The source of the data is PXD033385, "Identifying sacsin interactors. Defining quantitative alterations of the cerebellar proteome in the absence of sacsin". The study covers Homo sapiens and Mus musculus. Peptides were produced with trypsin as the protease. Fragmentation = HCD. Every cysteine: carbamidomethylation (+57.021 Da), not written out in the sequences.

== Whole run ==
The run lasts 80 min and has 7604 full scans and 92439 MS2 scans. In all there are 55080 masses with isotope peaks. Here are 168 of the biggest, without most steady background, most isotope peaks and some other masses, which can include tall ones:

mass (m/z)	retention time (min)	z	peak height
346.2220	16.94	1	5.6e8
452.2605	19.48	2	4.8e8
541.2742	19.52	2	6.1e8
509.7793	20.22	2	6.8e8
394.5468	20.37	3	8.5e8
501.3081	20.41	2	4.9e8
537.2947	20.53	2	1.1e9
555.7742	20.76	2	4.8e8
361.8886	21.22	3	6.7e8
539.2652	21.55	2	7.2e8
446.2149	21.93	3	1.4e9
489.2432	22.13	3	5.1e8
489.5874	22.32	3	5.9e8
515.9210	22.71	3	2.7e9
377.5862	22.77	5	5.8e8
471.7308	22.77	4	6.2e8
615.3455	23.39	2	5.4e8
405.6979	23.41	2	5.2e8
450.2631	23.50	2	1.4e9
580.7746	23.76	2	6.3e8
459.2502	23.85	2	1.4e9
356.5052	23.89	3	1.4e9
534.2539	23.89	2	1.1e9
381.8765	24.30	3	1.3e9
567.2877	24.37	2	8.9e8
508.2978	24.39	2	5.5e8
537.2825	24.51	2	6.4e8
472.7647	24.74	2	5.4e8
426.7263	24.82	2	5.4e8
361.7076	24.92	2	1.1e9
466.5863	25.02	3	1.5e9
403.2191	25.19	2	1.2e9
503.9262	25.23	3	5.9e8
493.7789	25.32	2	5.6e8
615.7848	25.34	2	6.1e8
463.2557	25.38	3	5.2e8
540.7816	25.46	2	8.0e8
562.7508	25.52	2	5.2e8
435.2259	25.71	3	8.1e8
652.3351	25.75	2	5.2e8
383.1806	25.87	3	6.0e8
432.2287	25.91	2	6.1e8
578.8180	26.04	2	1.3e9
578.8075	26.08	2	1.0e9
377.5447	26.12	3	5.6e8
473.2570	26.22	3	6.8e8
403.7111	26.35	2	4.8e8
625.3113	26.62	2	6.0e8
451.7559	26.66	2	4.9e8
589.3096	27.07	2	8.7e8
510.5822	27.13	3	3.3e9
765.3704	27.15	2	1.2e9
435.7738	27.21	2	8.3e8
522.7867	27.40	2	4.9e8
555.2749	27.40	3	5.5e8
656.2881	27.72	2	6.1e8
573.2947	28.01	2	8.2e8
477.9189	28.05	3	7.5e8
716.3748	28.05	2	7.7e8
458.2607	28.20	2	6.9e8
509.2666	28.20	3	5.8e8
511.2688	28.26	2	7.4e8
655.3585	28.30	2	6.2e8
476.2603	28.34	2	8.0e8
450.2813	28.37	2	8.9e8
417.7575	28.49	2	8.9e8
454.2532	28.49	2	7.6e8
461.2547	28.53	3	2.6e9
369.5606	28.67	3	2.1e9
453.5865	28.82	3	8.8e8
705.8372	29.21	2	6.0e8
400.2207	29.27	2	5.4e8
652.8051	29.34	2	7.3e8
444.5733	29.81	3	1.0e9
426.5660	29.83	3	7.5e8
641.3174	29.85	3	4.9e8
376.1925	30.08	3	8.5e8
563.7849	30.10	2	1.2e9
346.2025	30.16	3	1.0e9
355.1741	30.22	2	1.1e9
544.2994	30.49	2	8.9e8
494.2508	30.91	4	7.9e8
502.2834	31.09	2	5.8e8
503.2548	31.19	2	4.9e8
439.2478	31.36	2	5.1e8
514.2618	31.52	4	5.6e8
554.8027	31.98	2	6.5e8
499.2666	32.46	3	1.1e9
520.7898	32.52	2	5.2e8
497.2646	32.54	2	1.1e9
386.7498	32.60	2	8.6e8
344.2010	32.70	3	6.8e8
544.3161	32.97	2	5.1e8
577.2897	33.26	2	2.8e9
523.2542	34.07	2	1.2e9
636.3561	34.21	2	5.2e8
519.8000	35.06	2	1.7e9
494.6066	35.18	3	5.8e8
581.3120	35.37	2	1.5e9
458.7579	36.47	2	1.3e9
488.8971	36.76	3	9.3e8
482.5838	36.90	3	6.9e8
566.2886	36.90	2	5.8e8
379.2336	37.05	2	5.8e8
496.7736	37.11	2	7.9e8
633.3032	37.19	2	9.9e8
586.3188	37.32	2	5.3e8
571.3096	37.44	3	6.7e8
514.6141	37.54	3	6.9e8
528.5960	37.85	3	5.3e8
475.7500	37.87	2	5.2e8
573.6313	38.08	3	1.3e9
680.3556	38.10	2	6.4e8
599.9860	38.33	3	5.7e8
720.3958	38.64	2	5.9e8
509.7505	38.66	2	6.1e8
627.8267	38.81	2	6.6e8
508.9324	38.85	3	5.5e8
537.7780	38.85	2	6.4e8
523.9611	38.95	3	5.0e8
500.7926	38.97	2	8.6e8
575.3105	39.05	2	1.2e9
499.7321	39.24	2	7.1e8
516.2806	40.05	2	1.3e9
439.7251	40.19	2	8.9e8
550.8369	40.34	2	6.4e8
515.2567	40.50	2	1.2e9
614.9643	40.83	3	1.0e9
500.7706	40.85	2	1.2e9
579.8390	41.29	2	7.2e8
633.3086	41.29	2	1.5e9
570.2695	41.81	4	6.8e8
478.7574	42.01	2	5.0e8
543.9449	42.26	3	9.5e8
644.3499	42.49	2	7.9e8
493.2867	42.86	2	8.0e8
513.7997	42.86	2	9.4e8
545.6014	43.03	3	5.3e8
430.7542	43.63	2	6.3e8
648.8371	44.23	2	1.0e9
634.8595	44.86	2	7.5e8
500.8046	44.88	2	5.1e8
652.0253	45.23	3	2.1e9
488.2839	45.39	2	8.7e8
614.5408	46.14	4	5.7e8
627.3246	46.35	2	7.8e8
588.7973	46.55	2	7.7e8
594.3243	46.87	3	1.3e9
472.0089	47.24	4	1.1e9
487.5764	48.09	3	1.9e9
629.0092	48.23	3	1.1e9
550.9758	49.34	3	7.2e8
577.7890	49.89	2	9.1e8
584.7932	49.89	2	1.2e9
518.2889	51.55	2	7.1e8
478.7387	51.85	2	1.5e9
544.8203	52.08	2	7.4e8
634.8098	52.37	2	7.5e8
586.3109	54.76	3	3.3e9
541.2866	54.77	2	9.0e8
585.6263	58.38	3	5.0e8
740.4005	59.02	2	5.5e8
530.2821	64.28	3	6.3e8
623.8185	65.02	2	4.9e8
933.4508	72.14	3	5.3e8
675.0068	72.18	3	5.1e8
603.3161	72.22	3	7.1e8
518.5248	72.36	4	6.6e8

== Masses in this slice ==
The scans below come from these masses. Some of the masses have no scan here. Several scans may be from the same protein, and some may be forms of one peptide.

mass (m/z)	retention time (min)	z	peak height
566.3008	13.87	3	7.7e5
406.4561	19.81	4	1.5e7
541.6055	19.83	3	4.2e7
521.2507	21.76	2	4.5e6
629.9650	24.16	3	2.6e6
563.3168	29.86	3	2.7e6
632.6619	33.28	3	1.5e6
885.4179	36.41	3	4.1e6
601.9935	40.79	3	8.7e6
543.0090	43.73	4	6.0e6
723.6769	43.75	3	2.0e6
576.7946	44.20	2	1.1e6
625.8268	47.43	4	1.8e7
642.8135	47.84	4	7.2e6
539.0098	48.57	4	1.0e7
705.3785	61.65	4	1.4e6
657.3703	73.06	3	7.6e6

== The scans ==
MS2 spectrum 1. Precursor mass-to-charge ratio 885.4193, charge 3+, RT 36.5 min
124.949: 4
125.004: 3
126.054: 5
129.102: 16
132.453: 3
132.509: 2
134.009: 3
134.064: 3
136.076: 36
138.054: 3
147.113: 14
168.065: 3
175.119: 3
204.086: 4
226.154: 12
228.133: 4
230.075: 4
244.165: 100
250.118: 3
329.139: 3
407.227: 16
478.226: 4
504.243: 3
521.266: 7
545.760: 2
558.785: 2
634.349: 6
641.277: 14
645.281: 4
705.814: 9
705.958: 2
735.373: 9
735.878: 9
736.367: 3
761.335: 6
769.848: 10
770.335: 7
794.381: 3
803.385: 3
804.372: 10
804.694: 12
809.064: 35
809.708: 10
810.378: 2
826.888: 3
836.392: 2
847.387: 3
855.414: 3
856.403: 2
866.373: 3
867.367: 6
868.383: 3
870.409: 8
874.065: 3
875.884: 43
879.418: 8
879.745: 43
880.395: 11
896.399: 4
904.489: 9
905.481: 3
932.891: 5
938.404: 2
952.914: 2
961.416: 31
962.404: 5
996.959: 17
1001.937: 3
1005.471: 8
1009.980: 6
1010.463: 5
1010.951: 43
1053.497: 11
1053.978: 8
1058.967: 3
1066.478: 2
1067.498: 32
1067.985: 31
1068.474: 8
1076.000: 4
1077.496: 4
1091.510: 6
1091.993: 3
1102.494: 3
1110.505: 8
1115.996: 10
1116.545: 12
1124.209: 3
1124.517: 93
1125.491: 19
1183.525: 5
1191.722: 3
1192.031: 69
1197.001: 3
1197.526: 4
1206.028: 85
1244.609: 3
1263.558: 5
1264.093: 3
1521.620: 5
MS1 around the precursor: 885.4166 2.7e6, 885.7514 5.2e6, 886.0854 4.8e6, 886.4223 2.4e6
ID: NDVCRPGRYYEQPDNGVLNYPK, almost certain
Source protein: Sodium/potassium-transporting ATPase subunit beta-2 (Atp1b2, P14231)
Explained peaks: {"y1-H2O": 129.102, "imm. Y": 136.076, "y1": 147.113, "y2-H2O": 226.154, "internal LN": 228.133, "b2": 230.075, "y2": 244.165, "y3": 407.227, "b8++": 478.226, "y4-NH3": 504.243, "y4": 521.266, "y10++": 558.785, "y5": 634.349, "b5": 645.281, "b11++": 705.814, "b12-NH3++": 761.335, "b12++": 769.848, "y20+++": 809.064, "b14-NH3++": 867.367, "b14++": 875.884, "precursor-H2O+++": 879.418, "precursor-NH3+++": 879.745, "y8": 904.489, "b15++": 932.891, "b16-NH3++": 952.914, "b16++": 961.416, "y17-NH3++": 996.959, "b17-H2O++": 1001.937, "y17++": 1005.471, "b17++": 1010.951, "b18-NH3++": 1058.967, "b18++": 1067.498, "b19-NH3++": 1115.996, "b19++": 1124.517, "b20-NH3++": 1197.526, "b20++": 1206.028, "y11": 1244.609, "b10-H2O": 1263.558}

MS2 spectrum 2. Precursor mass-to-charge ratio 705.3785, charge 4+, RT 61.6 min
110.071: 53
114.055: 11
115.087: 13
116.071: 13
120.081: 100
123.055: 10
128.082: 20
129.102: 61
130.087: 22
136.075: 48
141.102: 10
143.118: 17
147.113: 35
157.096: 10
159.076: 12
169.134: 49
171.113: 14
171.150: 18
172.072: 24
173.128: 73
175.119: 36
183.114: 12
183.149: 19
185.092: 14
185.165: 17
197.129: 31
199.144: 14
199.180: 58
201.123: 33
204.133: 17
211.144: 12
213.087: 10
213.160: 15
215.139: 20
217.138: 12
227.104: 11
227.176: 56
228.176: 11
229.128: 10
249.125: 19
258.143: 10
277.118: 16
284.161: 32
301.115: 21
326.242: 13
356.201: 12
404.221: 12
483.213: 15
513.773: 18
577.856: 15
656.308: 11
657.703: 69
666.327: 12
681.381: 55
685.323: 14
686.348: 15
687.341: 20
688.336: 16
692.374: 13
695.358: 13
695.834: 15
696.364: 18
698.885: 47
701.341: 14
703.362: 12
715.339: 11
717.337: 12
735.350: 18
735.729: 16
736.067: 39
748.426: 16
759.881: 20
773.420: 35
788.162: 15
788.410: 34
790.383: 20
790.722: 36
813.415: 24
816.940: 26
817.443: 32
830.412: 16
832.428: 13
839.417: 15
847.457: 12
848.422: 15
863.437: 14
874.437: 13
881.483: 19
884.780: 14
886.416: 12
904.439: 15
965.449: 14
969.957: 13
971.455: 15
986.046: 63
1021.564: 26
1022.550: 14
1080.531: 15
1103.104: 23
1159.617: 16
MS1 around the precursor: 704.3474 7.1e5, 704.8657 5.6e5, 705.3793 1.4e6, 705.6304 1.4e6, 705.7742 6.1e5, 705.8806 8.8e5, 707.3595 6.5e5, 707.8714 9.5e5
ID: SINGELYAPLQHVSAVLPGGAADRAGVR, highly likely
Source protein: Sorting nexin-27 (Snx27, Q3UHD6)
Explained peaks: {"imm. H": 110.071, "imm. Y": 136.075, "a2": 173.128, "y1": 175.119, "b2-H2O": 183.114, "b2": 201.123, "internal VSA": 258.143, "internal NGE": 301.115, "b5-H2O": 483.213, "y11++": 513.773, "y20+++": 657.703, "y21+++": 681.381, "y15++": 698.885, "b13-NH3++": 703.362, "y22+++": 735.729, "y22+++ M+1": 736.067, "y16++": 748.426, "y23+++": 773.420, "y17++": 816.940, "y17++ M+1": 817.443, "b8-H2O": 830.412, "b8": 848.422, "y20++": 986.046, "y21++": 1021.564, "y22++": 1103.104, "y23++": 1159.617}

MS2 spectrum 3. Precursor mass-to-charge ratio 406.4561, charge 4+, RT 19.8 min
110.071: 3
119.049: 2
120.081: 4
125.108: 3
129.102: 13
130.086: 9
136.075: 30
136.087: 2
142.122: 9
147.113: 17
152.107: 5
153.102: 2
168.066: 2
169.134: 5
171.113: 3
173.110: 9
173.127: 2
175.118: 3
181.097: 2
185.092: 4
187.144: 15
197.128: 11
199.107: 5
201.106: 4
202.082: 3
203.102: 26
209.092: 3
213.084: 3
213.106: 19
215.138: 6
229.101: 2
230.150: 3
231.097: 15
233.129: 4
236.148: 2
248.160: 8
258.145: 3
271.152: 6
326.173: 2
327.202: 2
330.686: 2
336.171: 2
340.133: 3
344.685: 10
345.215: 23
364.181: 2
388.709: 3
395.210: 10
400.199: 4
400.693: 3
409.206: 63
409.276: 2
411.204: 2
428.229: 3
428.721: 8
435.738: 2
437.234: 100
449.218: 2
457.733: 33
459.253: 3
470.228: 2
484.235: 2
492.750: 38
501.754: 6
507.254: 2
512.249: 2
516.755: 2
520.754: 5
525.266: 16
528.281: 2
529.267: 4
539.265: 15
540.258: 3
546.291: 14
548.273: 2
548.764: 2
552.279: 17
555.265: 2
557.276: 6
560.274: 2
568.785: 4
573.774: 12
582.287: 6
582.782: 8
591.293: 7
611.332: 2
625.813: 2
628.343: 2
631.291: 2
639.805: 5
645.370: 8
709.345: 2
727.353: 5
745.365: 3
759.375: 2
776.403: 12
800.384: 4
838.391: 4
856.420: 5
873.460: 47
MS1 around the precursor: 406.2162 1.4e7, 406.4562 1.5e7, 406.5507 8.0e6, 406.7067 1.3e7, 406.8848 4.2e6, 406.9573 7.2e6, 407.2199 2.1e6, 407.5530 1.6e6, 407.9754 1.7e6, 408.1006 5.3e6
ID: RGGNRFEPYSNPTK, almost certain
Source protein: Heterogeneous nuclear ribonucleoprotein M (Hnrnpm, Q9D0E1)
Explained peaks: {"imm. F": 120.081, "y1-H2O": 129.102, "y1-NH3": 130.086, "imm. Y": 136.075, "y1": 147.113, "y3++": 173.110, "y2-H2O": 230.150, "y2": 248.160, "b3": 271.152, "y3-H2O": 327.202, "b6-NH3++": 336.171, "b6++": 344.685, "y3": 345.215, "b7-H2O++": 400.199, "b7-NH3++": 400.693, "b7++": 409.206, "b8-NH3++": 449.218, "b8++": 457.733, "y4": 459.253, "y5-H2O": 528.281, "y5-NH3": 529.267, "b9++": 539.265, "y5": 546.291, "b10-H2O++": 573.774, "b10++": 582.782, "b11-NH3++": 631.291, "b11++": 639.805, "y6": 709.345, "b7-NH3": 800.384}

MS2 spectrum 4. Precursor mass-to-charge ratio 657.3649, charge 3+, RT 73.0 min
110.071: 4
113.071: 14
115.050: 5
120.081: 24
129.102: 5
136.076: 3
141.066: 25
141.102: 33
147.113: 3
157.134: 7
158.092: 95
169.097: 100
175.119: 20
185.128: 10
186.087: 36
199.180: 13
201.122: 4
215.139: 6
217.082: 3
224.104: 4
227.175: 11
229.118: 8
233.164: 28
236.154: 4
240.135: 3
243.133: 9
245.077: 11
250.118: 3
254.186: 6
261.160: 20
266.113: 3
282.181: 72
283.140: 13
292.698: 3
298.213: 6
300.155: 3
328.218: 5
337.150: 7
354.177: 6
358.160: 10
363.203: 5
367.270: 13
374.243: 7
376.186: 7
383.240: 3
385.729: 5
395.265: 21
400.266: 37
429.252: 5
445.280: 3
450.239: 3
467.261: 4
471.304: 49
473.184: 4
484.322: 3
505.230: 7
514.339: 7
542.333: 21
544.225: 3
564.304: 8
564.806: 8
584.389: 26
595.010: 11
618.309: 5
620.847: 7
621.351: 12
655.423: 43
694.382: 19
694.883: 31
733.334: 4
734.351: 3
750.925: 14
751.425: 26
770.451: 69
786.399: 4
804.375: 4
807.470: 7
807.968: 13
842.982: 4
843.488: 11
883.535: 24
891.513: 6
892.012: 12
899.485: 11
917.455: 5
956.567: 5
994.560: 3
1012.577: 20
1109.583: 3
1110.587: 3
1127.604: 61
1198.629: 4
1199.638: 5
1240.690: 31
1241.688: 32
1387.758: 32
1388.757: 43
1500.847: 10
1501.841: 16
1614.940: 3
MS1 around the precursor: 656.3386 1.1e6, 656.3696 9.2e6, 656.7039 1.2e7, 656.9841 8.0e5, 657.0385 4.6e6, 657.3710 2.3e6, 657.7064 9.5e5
ID: no reliable match

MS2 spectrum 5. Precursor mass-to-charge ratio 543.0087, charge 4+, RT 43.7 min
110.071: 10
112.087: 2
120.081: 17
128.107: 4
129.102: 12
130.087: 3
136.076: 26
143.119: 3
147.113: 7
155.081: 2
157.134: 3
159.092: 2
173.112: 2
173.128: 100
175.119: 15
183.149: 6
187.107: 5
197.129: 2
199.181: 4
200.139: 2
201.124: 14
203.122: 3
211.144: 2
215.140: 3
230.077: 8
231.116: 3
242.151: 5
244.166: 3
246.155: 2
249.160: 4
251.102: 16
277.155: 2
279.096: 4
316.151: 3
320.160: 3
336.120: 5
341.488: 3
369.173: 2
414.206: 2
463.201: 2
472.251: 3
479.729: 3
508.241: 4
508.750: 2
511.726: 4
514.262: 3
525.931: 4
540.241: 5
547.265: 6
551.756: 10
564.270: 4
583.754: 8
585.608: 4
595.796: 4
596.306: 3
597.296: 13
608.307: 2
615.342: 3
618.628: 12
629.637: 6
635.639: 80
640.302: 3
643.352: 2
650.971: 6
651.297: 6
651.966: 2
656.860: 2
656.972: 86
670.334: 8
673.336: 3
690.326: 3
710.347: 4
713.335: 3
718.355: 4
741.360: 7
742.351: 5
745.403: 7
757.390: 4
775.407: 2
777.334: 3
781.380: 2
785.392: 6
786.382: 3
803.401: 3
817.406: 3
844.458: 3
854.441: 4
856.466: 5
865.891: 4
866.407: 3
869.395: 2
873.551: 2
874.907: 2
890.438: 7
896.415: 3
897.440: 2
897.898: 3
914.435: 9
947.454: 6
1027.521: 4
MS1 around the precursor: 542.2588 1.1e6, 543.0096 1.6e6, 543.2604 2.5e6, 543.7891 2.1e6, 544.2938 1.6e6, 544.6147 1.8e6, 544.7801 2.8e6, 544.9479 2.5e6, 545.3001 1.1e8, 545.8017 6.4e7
ID: SIDVDRGFLSGPMGSGM[Oxidation]RDR, highly likely
Source protein: Myelin expression factor 2 (Myef2, Q8C854)
Explained peaks: {"imm. R-NH3": 112.087, "imm. F": 120.081, "internal GP": 155.081, "a2": 173.128, "y1": 175.119, "b2": 201.124, "b3": 316.151, "y9+++": 341.488, "y6++": 369.173, "y8++": 463.201, "y9-CH4SO++": 479.729, "y10-CH4SO++": 508.241, "y9++": 511.726, "y10++": 540.241, "y15+++": 547.265, "y11-CH4SO++": 551.756, "y11++": 583.754, "y16+++": 585.608, "y17+++": 618.628, "y12++": 640.302, "y18+++": 656.972, "y6-CH4SO": 673.336, "y14-CH4SO++": 710.347, "y14++": 742.351, "y7-NH3": 777.334, "y16-NH3++": 869.395, "b8": 890.438}

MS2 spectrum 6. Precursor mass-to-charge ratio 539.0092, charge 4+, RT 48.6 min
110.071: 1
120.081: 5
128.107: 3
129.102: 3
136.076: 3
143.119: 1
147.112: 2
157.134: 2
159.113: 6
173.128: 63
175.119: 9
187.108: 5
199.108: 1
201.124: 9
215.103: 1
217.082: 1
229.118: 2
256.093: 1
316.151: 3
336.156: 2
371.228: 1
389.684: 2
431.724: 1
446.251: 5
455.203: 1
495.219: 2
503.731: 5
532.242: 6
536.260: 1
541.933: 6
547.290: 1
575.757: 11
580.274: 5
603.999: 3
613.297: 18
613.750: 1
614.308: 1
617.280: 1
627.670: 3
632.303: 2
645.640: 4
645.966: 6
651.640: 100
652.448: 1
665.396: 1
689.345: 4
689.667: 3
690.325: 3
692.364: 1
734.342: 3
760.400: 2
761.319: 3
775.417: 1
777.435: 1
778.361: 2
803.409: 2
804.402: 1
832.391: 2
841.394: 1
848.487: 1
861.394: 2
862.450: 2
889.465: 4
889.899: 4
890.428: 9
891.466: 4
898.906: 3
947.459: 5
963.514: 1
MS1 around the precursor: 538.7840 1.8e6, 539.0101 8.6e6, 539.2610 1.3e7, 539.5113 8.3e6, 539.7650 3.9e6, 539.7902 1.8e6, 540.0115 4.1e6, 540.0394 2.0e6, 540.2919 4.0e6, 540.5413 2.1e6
Against scan 5, this peptide measures about 16.00 Da lighter. Shared peaks include scan 5's b2, b3, b8 and y1. Moved by the same mass, divided by the ion's charge: scan 5's y8++ to 455.203, y9++ to 503.731, y9+++ to 336.156, y10++ to 532.242, y11++ to 575.757.
ID: SIDVDRGFLSGPMGSGMRDR, almost certain
Source protein: Myelin expression factor 2 (Myef2, Q8C854)
Explained peaks: {"imm. F": 120.081, "a2": 173.128, "y1": 175.119, "internal DV-CO": 187.108, "b2": 201.124, "internal DV": 215.103, "internal ID": 229.118, "b3": 316.151, "y9+++": 336.156, "y7++": 389.684, "y3": 446.251, "y8++": 455.203, "y9-NH3++": 495.219, "y9++": 503.731, "y10++": 532.242, "y15+++": 541.933, "y11++": 575.757, "y16+++": 580.274, "y17+++": 613.297, "b12-NH3++": 614.308, "y5-NH3": 617.280, "y12++": 632.303, "y18+++": 651.640, "y14++": 734.342, "y7": 778.361, "y16-NH3++": 861.394, "b8": 890.428}

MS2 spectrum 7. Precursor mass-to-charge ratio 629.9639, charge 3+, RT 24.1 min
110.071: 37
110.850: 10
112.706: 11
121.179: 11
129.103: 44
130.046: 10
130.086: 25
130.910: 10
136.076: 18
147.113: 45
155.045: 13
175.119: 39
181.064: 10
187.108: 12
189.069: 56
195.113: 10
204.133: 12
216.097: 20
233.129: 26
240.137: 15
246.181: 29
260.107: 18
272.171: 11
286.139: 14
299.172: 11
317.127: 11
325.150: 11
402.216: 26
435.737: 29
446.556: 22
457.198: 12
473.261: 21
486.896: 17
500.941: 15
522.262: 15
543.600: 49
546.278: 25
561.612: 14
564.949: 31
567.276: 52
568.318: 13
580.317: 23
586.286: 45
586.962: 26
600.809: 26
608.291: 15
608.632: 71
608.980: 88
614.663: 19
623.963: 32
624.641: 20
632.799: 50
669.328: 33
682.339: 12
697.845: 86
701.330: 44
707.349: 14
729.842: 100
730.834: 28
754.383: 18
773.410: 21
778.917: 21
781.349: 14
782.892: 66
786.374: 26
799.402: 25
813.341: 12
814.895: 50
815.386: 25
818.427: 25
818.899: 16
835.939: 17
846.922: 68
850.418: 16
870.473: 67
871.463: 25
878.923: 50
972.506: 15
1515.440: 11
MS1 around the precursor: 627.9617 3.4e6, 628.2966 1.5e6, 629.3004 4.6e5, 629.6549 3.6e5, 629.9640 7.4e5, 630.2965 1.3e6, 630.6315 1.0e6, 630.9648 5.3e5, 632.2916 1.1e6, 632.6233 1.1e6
ID: MGAGLGHGM[Oxidation]DRVGSEIER, almost certain
Source protein: Heterogeneous nuclear ribonucleoprotein M (Hnrnpm, Q9D0E1)
Explained peaks: {"imm. H": 110.071, "y1": 175.119, "b2": 189.069, "b3": 260.107, "internal GAGL": 299.172, "b4": 317.127, "y8++": 473.261, "y9-NH3++": 522.262, "y15+++": 543.600, "y16+++": 567.276, "y17+++": 586.286, "precursor-CH4SO+++": 608.632, "precursor-H2O+++": 623.963, "y11++": 632.799, "y12-CH4SO++": 669.328, "y13-CH4SO++": 697.845, "y12++": 701.330, "y13++": 729.842, "y14-CH4SO++": 754.383, "y15-CH4SO++": 782.892, "y14++": 786.374, "y15++": 814.895, "y17-CH4SO++": 846.922, "y16++": 850.418, "y17++": 878.923}

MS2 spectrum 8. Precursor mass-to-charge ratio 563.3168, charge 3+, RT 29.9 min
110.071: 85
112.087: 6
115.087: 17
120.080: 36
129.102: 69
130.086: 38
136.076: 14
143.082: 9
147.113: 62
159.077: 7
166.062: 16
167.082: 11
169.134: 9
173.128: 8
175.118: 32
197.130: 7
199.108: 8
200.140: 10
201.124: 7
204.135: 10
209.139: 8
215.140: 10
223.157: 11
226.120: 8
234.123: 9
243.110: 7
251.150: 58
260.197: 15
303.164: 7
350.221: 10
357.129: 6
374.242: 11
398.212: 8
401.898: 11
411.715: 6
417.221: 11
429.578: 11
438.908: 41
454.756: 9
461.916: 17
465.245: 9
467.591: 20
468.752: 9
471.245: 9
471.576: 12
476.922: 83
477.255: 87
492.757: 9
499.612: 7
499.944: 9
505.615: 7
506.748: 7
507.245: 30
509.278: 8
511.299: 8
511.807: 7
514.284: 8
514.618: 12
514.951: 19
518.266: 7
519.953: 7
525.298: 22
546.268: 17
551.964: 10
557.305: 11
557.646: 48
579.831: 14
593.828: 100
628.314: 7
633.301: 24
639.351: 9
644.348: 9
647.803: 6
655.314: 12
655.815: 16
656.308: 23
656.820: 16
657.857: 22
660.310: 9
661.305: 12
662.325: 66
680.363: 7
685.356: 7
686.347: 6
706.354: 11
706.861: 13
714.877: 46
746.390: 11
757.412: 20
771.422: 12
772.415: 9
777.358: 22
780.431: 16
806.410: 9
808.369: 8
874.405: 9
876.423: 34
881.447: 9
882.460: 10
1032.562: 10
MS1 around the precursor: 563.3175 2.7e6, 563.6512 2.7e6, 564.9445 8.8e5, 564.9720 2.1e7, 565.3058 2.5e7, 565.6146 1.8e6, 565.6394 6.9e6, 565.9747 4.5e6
ID: RYREFAILHQNLK, almost certain
Source protein: Sorting nexin-27 (Snx27, Q3UHD6)
Explained peaks: {"imm. H": 110.071, "imm. R-NH3": 112.087, "imm. F": 120.080, "y1-H2O": 129.102, "y1-NH3": 130.086, "imm. Y": 136.076, "y1": 147.113, "y2": 260.197, "b4++": 303.164, "y3": 374.242, "b7++": 468.752, "b8++": 525.298, "precursor-NH3+++": 557.646, "b9++": 593.828, "y5": 639.351, "b10++": 657.857, "b11++": 714.877, "y12-H2O++": 757.412, "b12++": 771.422, "b8-NH3": 1032.562}
Probable co-eluting peptide: LHVDPENFR (2+), giving y1 175.118, b2 251.150, b3 350.221, b4 465.245, y5 662.325, y6 777.358, y7 876.423

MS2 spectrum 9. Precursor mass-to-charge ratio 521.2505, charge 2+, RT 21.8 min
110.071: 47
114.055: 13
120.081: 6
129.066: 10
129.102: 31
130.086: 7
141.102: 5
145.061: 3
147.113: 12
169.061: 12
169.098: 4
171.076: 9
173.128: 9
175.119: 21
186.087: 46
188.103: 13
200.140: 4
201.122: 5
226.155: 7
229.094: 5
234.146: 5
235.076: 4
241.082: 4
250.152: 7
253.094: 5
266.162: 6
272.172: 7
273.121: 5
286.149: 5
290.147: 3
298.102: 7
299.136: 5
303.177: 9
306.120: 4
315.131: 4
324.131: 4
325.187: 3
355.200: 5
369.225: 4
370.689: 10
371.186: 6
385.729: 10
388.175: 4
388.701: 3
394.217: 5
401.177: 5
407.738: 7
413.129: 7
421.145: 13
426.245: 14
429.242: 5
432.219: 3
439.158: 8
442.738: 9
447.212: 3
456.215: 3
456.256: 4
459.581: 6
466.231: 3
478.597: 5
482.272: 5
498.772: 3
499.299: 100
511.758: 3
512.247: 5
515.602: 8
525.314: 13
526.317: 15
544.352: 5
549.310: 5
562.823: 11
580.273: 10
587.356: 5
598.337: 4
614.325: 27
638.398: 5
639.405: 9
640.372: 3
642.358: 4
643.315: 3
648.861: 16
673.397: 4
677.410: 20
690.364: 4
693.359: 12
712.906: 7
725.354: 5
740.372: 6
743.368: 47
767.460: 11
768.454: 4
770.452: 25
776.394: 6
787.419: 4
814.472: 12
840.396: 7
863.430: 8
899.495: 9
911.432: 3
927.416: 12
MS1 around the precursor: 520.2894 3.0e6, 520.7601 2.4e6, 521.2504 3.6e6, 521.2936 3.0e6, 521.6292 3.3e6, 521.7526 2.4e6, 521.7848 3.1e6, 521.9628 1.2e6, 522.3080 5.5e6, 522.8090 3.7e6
ID: [Acetyl]-AGQEDPVQR, almost certain
Source protein: Protein BRICK1 (Brk1, Q91VR8)
Explained peaks: {"b1": 114.055, "b2": 171.076, "y1": 175.119, "y4++": 250.152, "y2-NH3": 286.149, "b3": 299.136, "y2": 303.177, "internal GQE": 315.131, "internal PVQ": 325.187, "y8-NH3++": 456.215, "y4-NH3": 482.272, "y4": 499.299, "precursor-H2O++": 512.247, "y5": 614.325, "y6-H2O": 725.354, "y6": 743.368}
Probable co-eluting peptide: SGQQIVGPPR (2+), giving b2 145.061, y2 272.172, b3 273.121, y3 369.225, b4 401.177, y4 426.245, y5 525.314, y6 638.398

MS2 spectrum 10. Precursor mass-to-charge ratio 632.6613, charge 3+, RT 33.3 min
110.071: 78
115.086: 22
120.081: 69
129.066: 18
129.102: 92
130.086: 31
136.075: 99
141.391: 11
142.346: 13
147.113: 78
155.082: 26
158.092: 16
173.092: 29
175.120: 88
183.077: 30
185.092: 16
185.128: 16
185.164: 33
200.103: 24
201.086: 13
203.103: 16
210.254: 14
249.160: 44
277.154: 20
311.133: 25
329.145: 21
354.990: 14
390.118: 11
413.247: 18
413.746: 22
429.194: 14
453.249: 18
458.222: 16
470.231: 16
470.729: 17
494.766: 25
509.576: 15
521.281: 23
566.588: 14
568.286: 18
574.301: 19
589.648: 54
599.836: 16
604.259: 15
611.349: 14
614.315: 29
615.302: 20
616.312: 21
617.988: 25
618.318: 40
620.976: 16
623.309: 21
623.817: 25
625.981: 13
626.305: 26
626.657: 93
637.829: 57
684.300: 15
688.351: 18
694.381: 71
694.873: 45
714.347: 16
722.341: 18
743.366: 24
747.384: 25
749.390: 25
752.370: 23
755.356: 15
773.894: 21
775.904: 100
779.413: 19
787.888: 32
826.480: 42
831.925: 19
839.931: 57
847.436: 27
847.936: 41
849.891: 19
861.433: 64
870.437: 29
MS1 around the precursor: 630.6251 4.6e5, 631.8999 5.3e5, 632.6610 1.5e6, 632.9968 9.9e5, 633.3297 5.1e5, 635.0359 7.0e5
ID: EAQYIRTERVEQAFR, almost certain
Source protein: Protein-L-isoaspartate O-methyltransferase domain-containing protein 1 (Pcmtd1, P59913)
Explained peaks: {"imm. F": 120.081, "imm. Y": 136.075, "y1-NH3": 158.092, "a2": 173.092, "y1": 175.120, "b2-H2O": 183.077, "internal AQ": 200.103, "b2": 201.086, "internal YI-CO": 249.160, "internal YI": 277.154, "b3-H2O": 311.133, "b3": 329.145, "y7++": 453.249, "y4": 521.281, "y9++": 568.286, "b9++": 574.301, "y14+++": 589.648, "precursor-H2O+++": 626.657, "y10-NH3++": 637.829, "b11++": 688.351, "y11-NH3++": 694.381, "b12-H2O++": 743.366, "y6": 749.390, "b12++": 752.370, "y12-NH3++": 775.904, "b13++": 787.888, "y13-NH3++": 839.931, "b14++": 861.433}

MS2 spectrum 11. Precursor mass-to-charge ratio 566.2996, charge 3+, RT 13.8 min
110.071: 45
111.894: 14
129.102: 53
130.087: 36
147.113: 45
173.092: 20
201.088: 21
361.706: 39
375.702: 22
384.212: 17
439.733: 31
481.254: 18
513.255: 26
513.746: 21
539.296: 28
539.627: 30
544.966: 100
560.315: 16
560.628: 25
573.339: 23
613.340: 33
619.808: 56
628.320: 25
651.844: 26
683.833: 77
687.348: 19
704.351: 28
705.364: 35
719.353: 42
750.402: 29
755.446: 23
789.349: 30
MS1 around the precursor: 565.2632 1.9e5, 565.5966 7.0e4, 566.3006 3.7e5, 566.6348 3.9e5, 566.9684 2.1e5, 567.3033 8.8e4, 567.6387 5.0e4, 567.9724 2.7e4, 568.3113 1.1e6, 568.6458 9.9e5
ID: RTVQQHQM[Oxidation]VNQALK, almost certain
Source protein: BolA-like protein 3 (Bola3, Q8CEI1)
Explained peaks: {"imm. H": 110.071, "y1-H2O": 129.102, "y1-NH3": 130.087, "y1": 147.113, "b6++": 375.702, "b7++": 439.733, "b8++": 513.255, "precursor-CH4SO+++": 544.966, "precursor-NH3+++": 560.628, "y5": 573.339, "b5": 613.340, "b10++": 619.808, "b11++": 683.833, "b12++": 719.353, "b6": 750.402, "y7-CH4SO": 755.446}

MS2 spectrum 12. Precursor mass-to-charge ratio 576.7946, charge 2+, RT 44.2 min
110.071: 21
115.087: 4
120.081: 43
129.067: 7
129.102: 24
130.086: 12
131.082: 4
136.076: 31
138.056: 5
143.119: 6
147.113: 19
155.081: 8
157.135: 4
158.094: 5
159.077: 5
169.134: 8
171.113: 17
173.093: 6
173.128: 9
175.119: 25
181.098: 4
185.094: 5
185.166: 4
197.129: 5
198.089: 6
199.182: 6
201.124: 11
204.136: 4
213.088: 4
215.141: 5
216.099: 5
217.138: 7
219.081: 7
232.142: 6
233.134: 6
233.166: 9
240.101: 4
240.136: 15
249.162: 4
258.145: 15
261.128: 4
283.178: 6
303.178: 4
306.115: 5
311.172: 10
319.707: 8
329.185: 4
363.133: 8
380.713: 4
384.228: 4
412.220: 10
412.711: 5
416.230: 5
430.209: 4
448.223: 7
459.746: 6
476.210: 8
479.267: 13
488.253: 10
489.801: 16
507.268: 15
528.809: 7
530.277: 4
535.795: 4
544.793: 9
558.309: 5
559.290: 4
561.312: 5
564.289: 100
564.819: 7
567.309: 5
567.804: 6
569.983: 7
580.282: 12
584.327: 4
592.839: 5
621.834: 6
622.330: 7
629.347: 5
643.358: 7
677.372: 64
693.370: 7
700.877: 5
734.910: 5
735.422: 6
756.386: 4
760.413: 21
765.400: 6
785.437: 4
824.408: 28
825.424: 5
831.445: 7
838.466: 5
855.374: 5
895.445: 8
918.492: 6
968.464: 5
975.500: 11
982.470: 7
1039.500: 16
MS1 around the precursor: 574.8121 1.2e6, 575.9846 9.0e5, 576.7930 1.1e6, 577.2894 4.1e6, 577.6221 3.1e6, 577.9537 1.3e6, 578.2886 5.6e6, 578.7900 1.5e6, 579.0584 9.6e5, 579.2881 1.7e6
ID: LGSAM[Oxidation]IGGFAGR, almost certain
Source protein: Myelin expression factor 2 (Myef2, Q8C854)
Explained peaks: {"imm. F": 120.081, "internal AG": 129.067, "internal SA-CO": 131.082, "a2": 143.119, "y1-NH3": 158.094, "internal SA": 159.077, "b2": 171.113, "y1": 175.119, "internal GSA-H2O": 198.089, "internal GSA": 216.099, "internal AM[Oxidation]": 219.081, "y2": 232.142, "internal M[Oxidation]I-CO": 233.134, "b3-H2O": 240.136, "b3": 258.145, "internal M[Oxidation]I": 261.128, "y3": 303.178, "b4-H2O": 311.172, "b4": 329.185, "internal GSAM[Oxidation]": 363.133, "b5-CH4SO": 412.220, "y8++": 412.711, "y9-CH4SO++": 416.230, "y9++": 448.223, "y5": 507.268, "precursor-CH4SO++": 544.793, "y6": 564.289, "y7": 677.372, "y8-CH4SO": 760.413, "y8": 824.408, "y9-CH4SO": 831.445, "y9": 895.445, "y11-CH4SO": 975.500, "y10": 982.470, "y11": 1039.500}

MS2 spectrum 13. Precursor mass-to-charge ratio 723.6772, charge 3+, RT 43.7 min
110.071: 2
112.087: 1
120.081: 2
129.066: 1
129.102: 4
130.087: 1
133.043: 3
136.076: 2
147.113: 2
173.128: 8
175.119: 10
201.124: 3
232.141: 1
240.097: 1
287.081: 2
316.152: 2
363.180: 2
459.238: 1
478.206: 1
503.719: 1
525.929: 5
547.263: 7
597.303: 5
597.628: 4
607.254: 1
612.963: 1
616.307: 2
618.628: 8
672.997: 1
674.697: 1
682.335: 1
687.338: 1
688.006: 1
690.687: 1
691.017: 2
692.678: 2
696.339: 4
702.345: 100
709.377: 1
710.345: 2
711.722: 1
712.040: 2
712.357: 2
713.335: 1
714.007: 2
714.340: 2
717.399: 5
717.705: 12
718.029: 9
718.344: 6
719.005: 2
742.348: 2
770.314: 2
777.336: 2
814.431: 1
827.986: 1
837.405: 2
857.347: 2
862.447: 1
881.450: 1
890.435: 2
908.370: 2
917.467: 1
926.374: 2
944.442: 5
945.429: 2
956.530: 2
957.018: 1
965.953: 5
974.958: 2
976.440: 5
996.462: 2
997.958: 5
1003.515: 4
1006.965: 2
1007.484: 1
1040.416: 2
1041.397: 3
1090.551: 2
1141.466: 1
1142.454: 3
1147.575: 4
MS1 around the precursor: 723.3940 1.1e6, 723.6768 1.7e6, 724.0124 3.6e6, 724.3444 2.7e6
Same neutral mass as scan 5, in a different charge state and at about the same time. The peaks in common include scan 5's b2, b3, b8, y1, y14++ and y17+++.
ID: SIDVDRGFLSGPMGSGM[Oxidation]RDR, about even; else SIDVDRGFLSGPM[Oxidation]GSGMRDR, less likely
These differ only in where the modification sits.
Source protein: Myelin expression factor 2 (Myef2, Q8C854)
Explained peaks (top candidate): {"imm. R-NH3": 112.087, "imm. F": 120.081, "a2": 173.128, "y1": 175.119, "b2": 201.124, "b3": 316.152, "b7-H2O++": 363.180, "y17+++": 618.628, "precursor-CH4SO+++": 702.345, "y14-CH4SO++": 710.345, "y14++": 742.348, "y7-NH3": 777.336, "a8": 862.447, "b8": 890.435, "y8-NH3": 908.370, "y18-NH3++": 976.440, "b19++": 997.958, "b9": 1003.515, "b10": 1090.551, "b11": 1147.575}

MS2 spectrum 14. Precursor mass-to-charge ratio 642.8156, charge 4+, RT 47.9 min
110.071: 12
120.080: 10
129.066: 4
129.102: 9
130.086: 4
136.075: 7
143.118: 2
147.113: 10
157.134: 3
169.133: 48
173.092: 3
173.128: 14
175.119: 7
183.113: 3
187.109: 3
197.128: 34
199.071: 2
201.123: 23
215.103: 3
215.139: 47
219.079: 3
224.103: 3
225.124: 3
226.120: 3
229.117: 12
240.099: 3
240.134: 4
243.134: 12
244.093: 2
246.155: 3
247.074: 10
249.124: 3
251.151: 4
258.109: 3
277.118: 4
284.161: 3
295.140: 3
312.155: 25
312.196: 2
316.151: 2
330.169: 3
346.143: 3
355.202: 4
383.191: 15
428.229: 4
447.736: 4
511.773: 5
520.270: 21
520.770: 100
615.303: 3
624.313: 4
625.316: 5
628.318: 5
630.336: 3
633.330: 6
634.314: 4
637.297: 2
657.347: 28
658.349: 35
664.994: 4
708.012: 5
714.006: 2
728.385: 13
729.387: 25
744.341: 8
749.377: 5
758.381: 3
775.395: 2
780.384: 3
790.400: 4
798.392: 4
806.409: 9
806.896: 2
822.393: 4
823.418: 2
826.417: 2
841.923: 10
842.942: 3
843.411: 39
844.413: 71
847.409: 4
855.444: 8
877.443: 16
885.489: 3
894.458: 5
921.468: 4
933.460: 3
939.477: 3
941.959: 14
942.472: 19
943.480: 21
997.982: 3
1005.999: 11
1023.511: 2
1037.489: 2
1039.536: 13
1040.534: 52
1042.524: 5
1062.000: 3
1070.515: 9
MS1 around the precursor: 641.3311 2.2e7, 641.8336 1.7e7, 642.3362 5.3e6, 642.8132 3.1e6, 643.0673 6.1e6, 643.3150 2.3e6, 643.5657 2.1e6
ID: VESLEQEAANERQQLVETHMAR, almost certain
Source protein: Amyloid-beta precursor protein (App, P12023)
Explained peaks: {"imm. H": 110.071, "y1": 175.119, "a2": 201.123, "b2": 229.117, "y2": 246.155, "b3": 316.151, "y5": 615.303, "y16+++": 628.318, "y18+++": 714.006, "y6": 744.341, "y12++": 749.377, "y13++": 806.409, "b14++": 806.896, "y14++": 841.923, "y7": 843.411, "y15++": 877.443, "y16-NH3++": 933.460, "y8-NH3": 939.477, "y16++": 941.959, "y17++": 1005.999, "y18-NH3++": 1062.000, "y18++": 1070.515}
Probable co-eluting peptide: EIPVDAPWQAR (2+), giving b2 243.134, b6 625.316, y5 657.347, y6 728.385, y9 1039.536

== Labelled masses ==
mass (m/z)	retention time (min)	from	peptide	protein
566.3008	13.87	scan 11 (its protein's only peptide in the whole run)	RTVQQHQM[Oxidation]VNQALK	Bola3 (rests on one peptide)
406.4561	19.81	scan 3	RGGNRFEPYSNPTK	Hnrnpm
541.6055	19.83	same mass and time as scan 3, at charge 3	RGGNRFEPYSNPTK	Hnrnpm
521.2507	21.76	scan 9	[Acetyl]-AGQEDPVQR	Brk1
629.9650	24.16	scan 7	MGAGLGHGM[Oxidation]DRVGSEIER	Hnrnpm
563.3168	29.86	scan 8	RYREFAILHQNLK	Snx27
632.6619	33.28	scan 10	EAQYIRTERVEQAFR	Pcmtd1
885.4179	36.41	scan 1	NDVCRPGRYYEQPDNGVLNYPK	Atp1b2
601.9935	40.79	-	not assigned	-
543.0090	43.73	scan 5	SIDVDRGFLSGPMGSGM[Oxidation]RDR	Myef2
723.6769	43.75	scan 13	SIDVDRGFLSGPMGSGM[Oxidation]RDR (site uncertain)	Myef2
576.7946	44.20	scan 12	LGSAM[Oxidation]IGGFAGR	Myef2
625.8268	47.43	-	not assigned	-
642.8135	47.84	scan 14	VESLEQEAANERQQLVETHMAR	App
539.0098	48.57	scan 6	SIDVDRGFLSGPMGSGMRDR	Myef2
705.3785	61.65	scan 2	SINGELYAPLQHVSAVLPGGAADRAGVR	Snx27
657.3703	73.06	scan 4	not assigned	-

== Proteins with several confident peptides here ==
- Scans 2 and 8: 2 peptides of Sorting nexin-27 (Snx27, Q3UHD6). These scans cover residues 67-94 and 194-206 of its 539 residues.
- Scans 3 and 7: 2 peptides of Heterogeneous nuclear ribonucleoprotein M (Hnrnpm, Q9D0E1). These scans cover residues 55-68 and 418-435 of its 729 residues.
- Scans 5, 6, 12 and 13: 2 peptides of Myelin expression factor 2 (Myef2, Q8C854). These scans cover residues 426-437 and 489-508 of its 591 residues.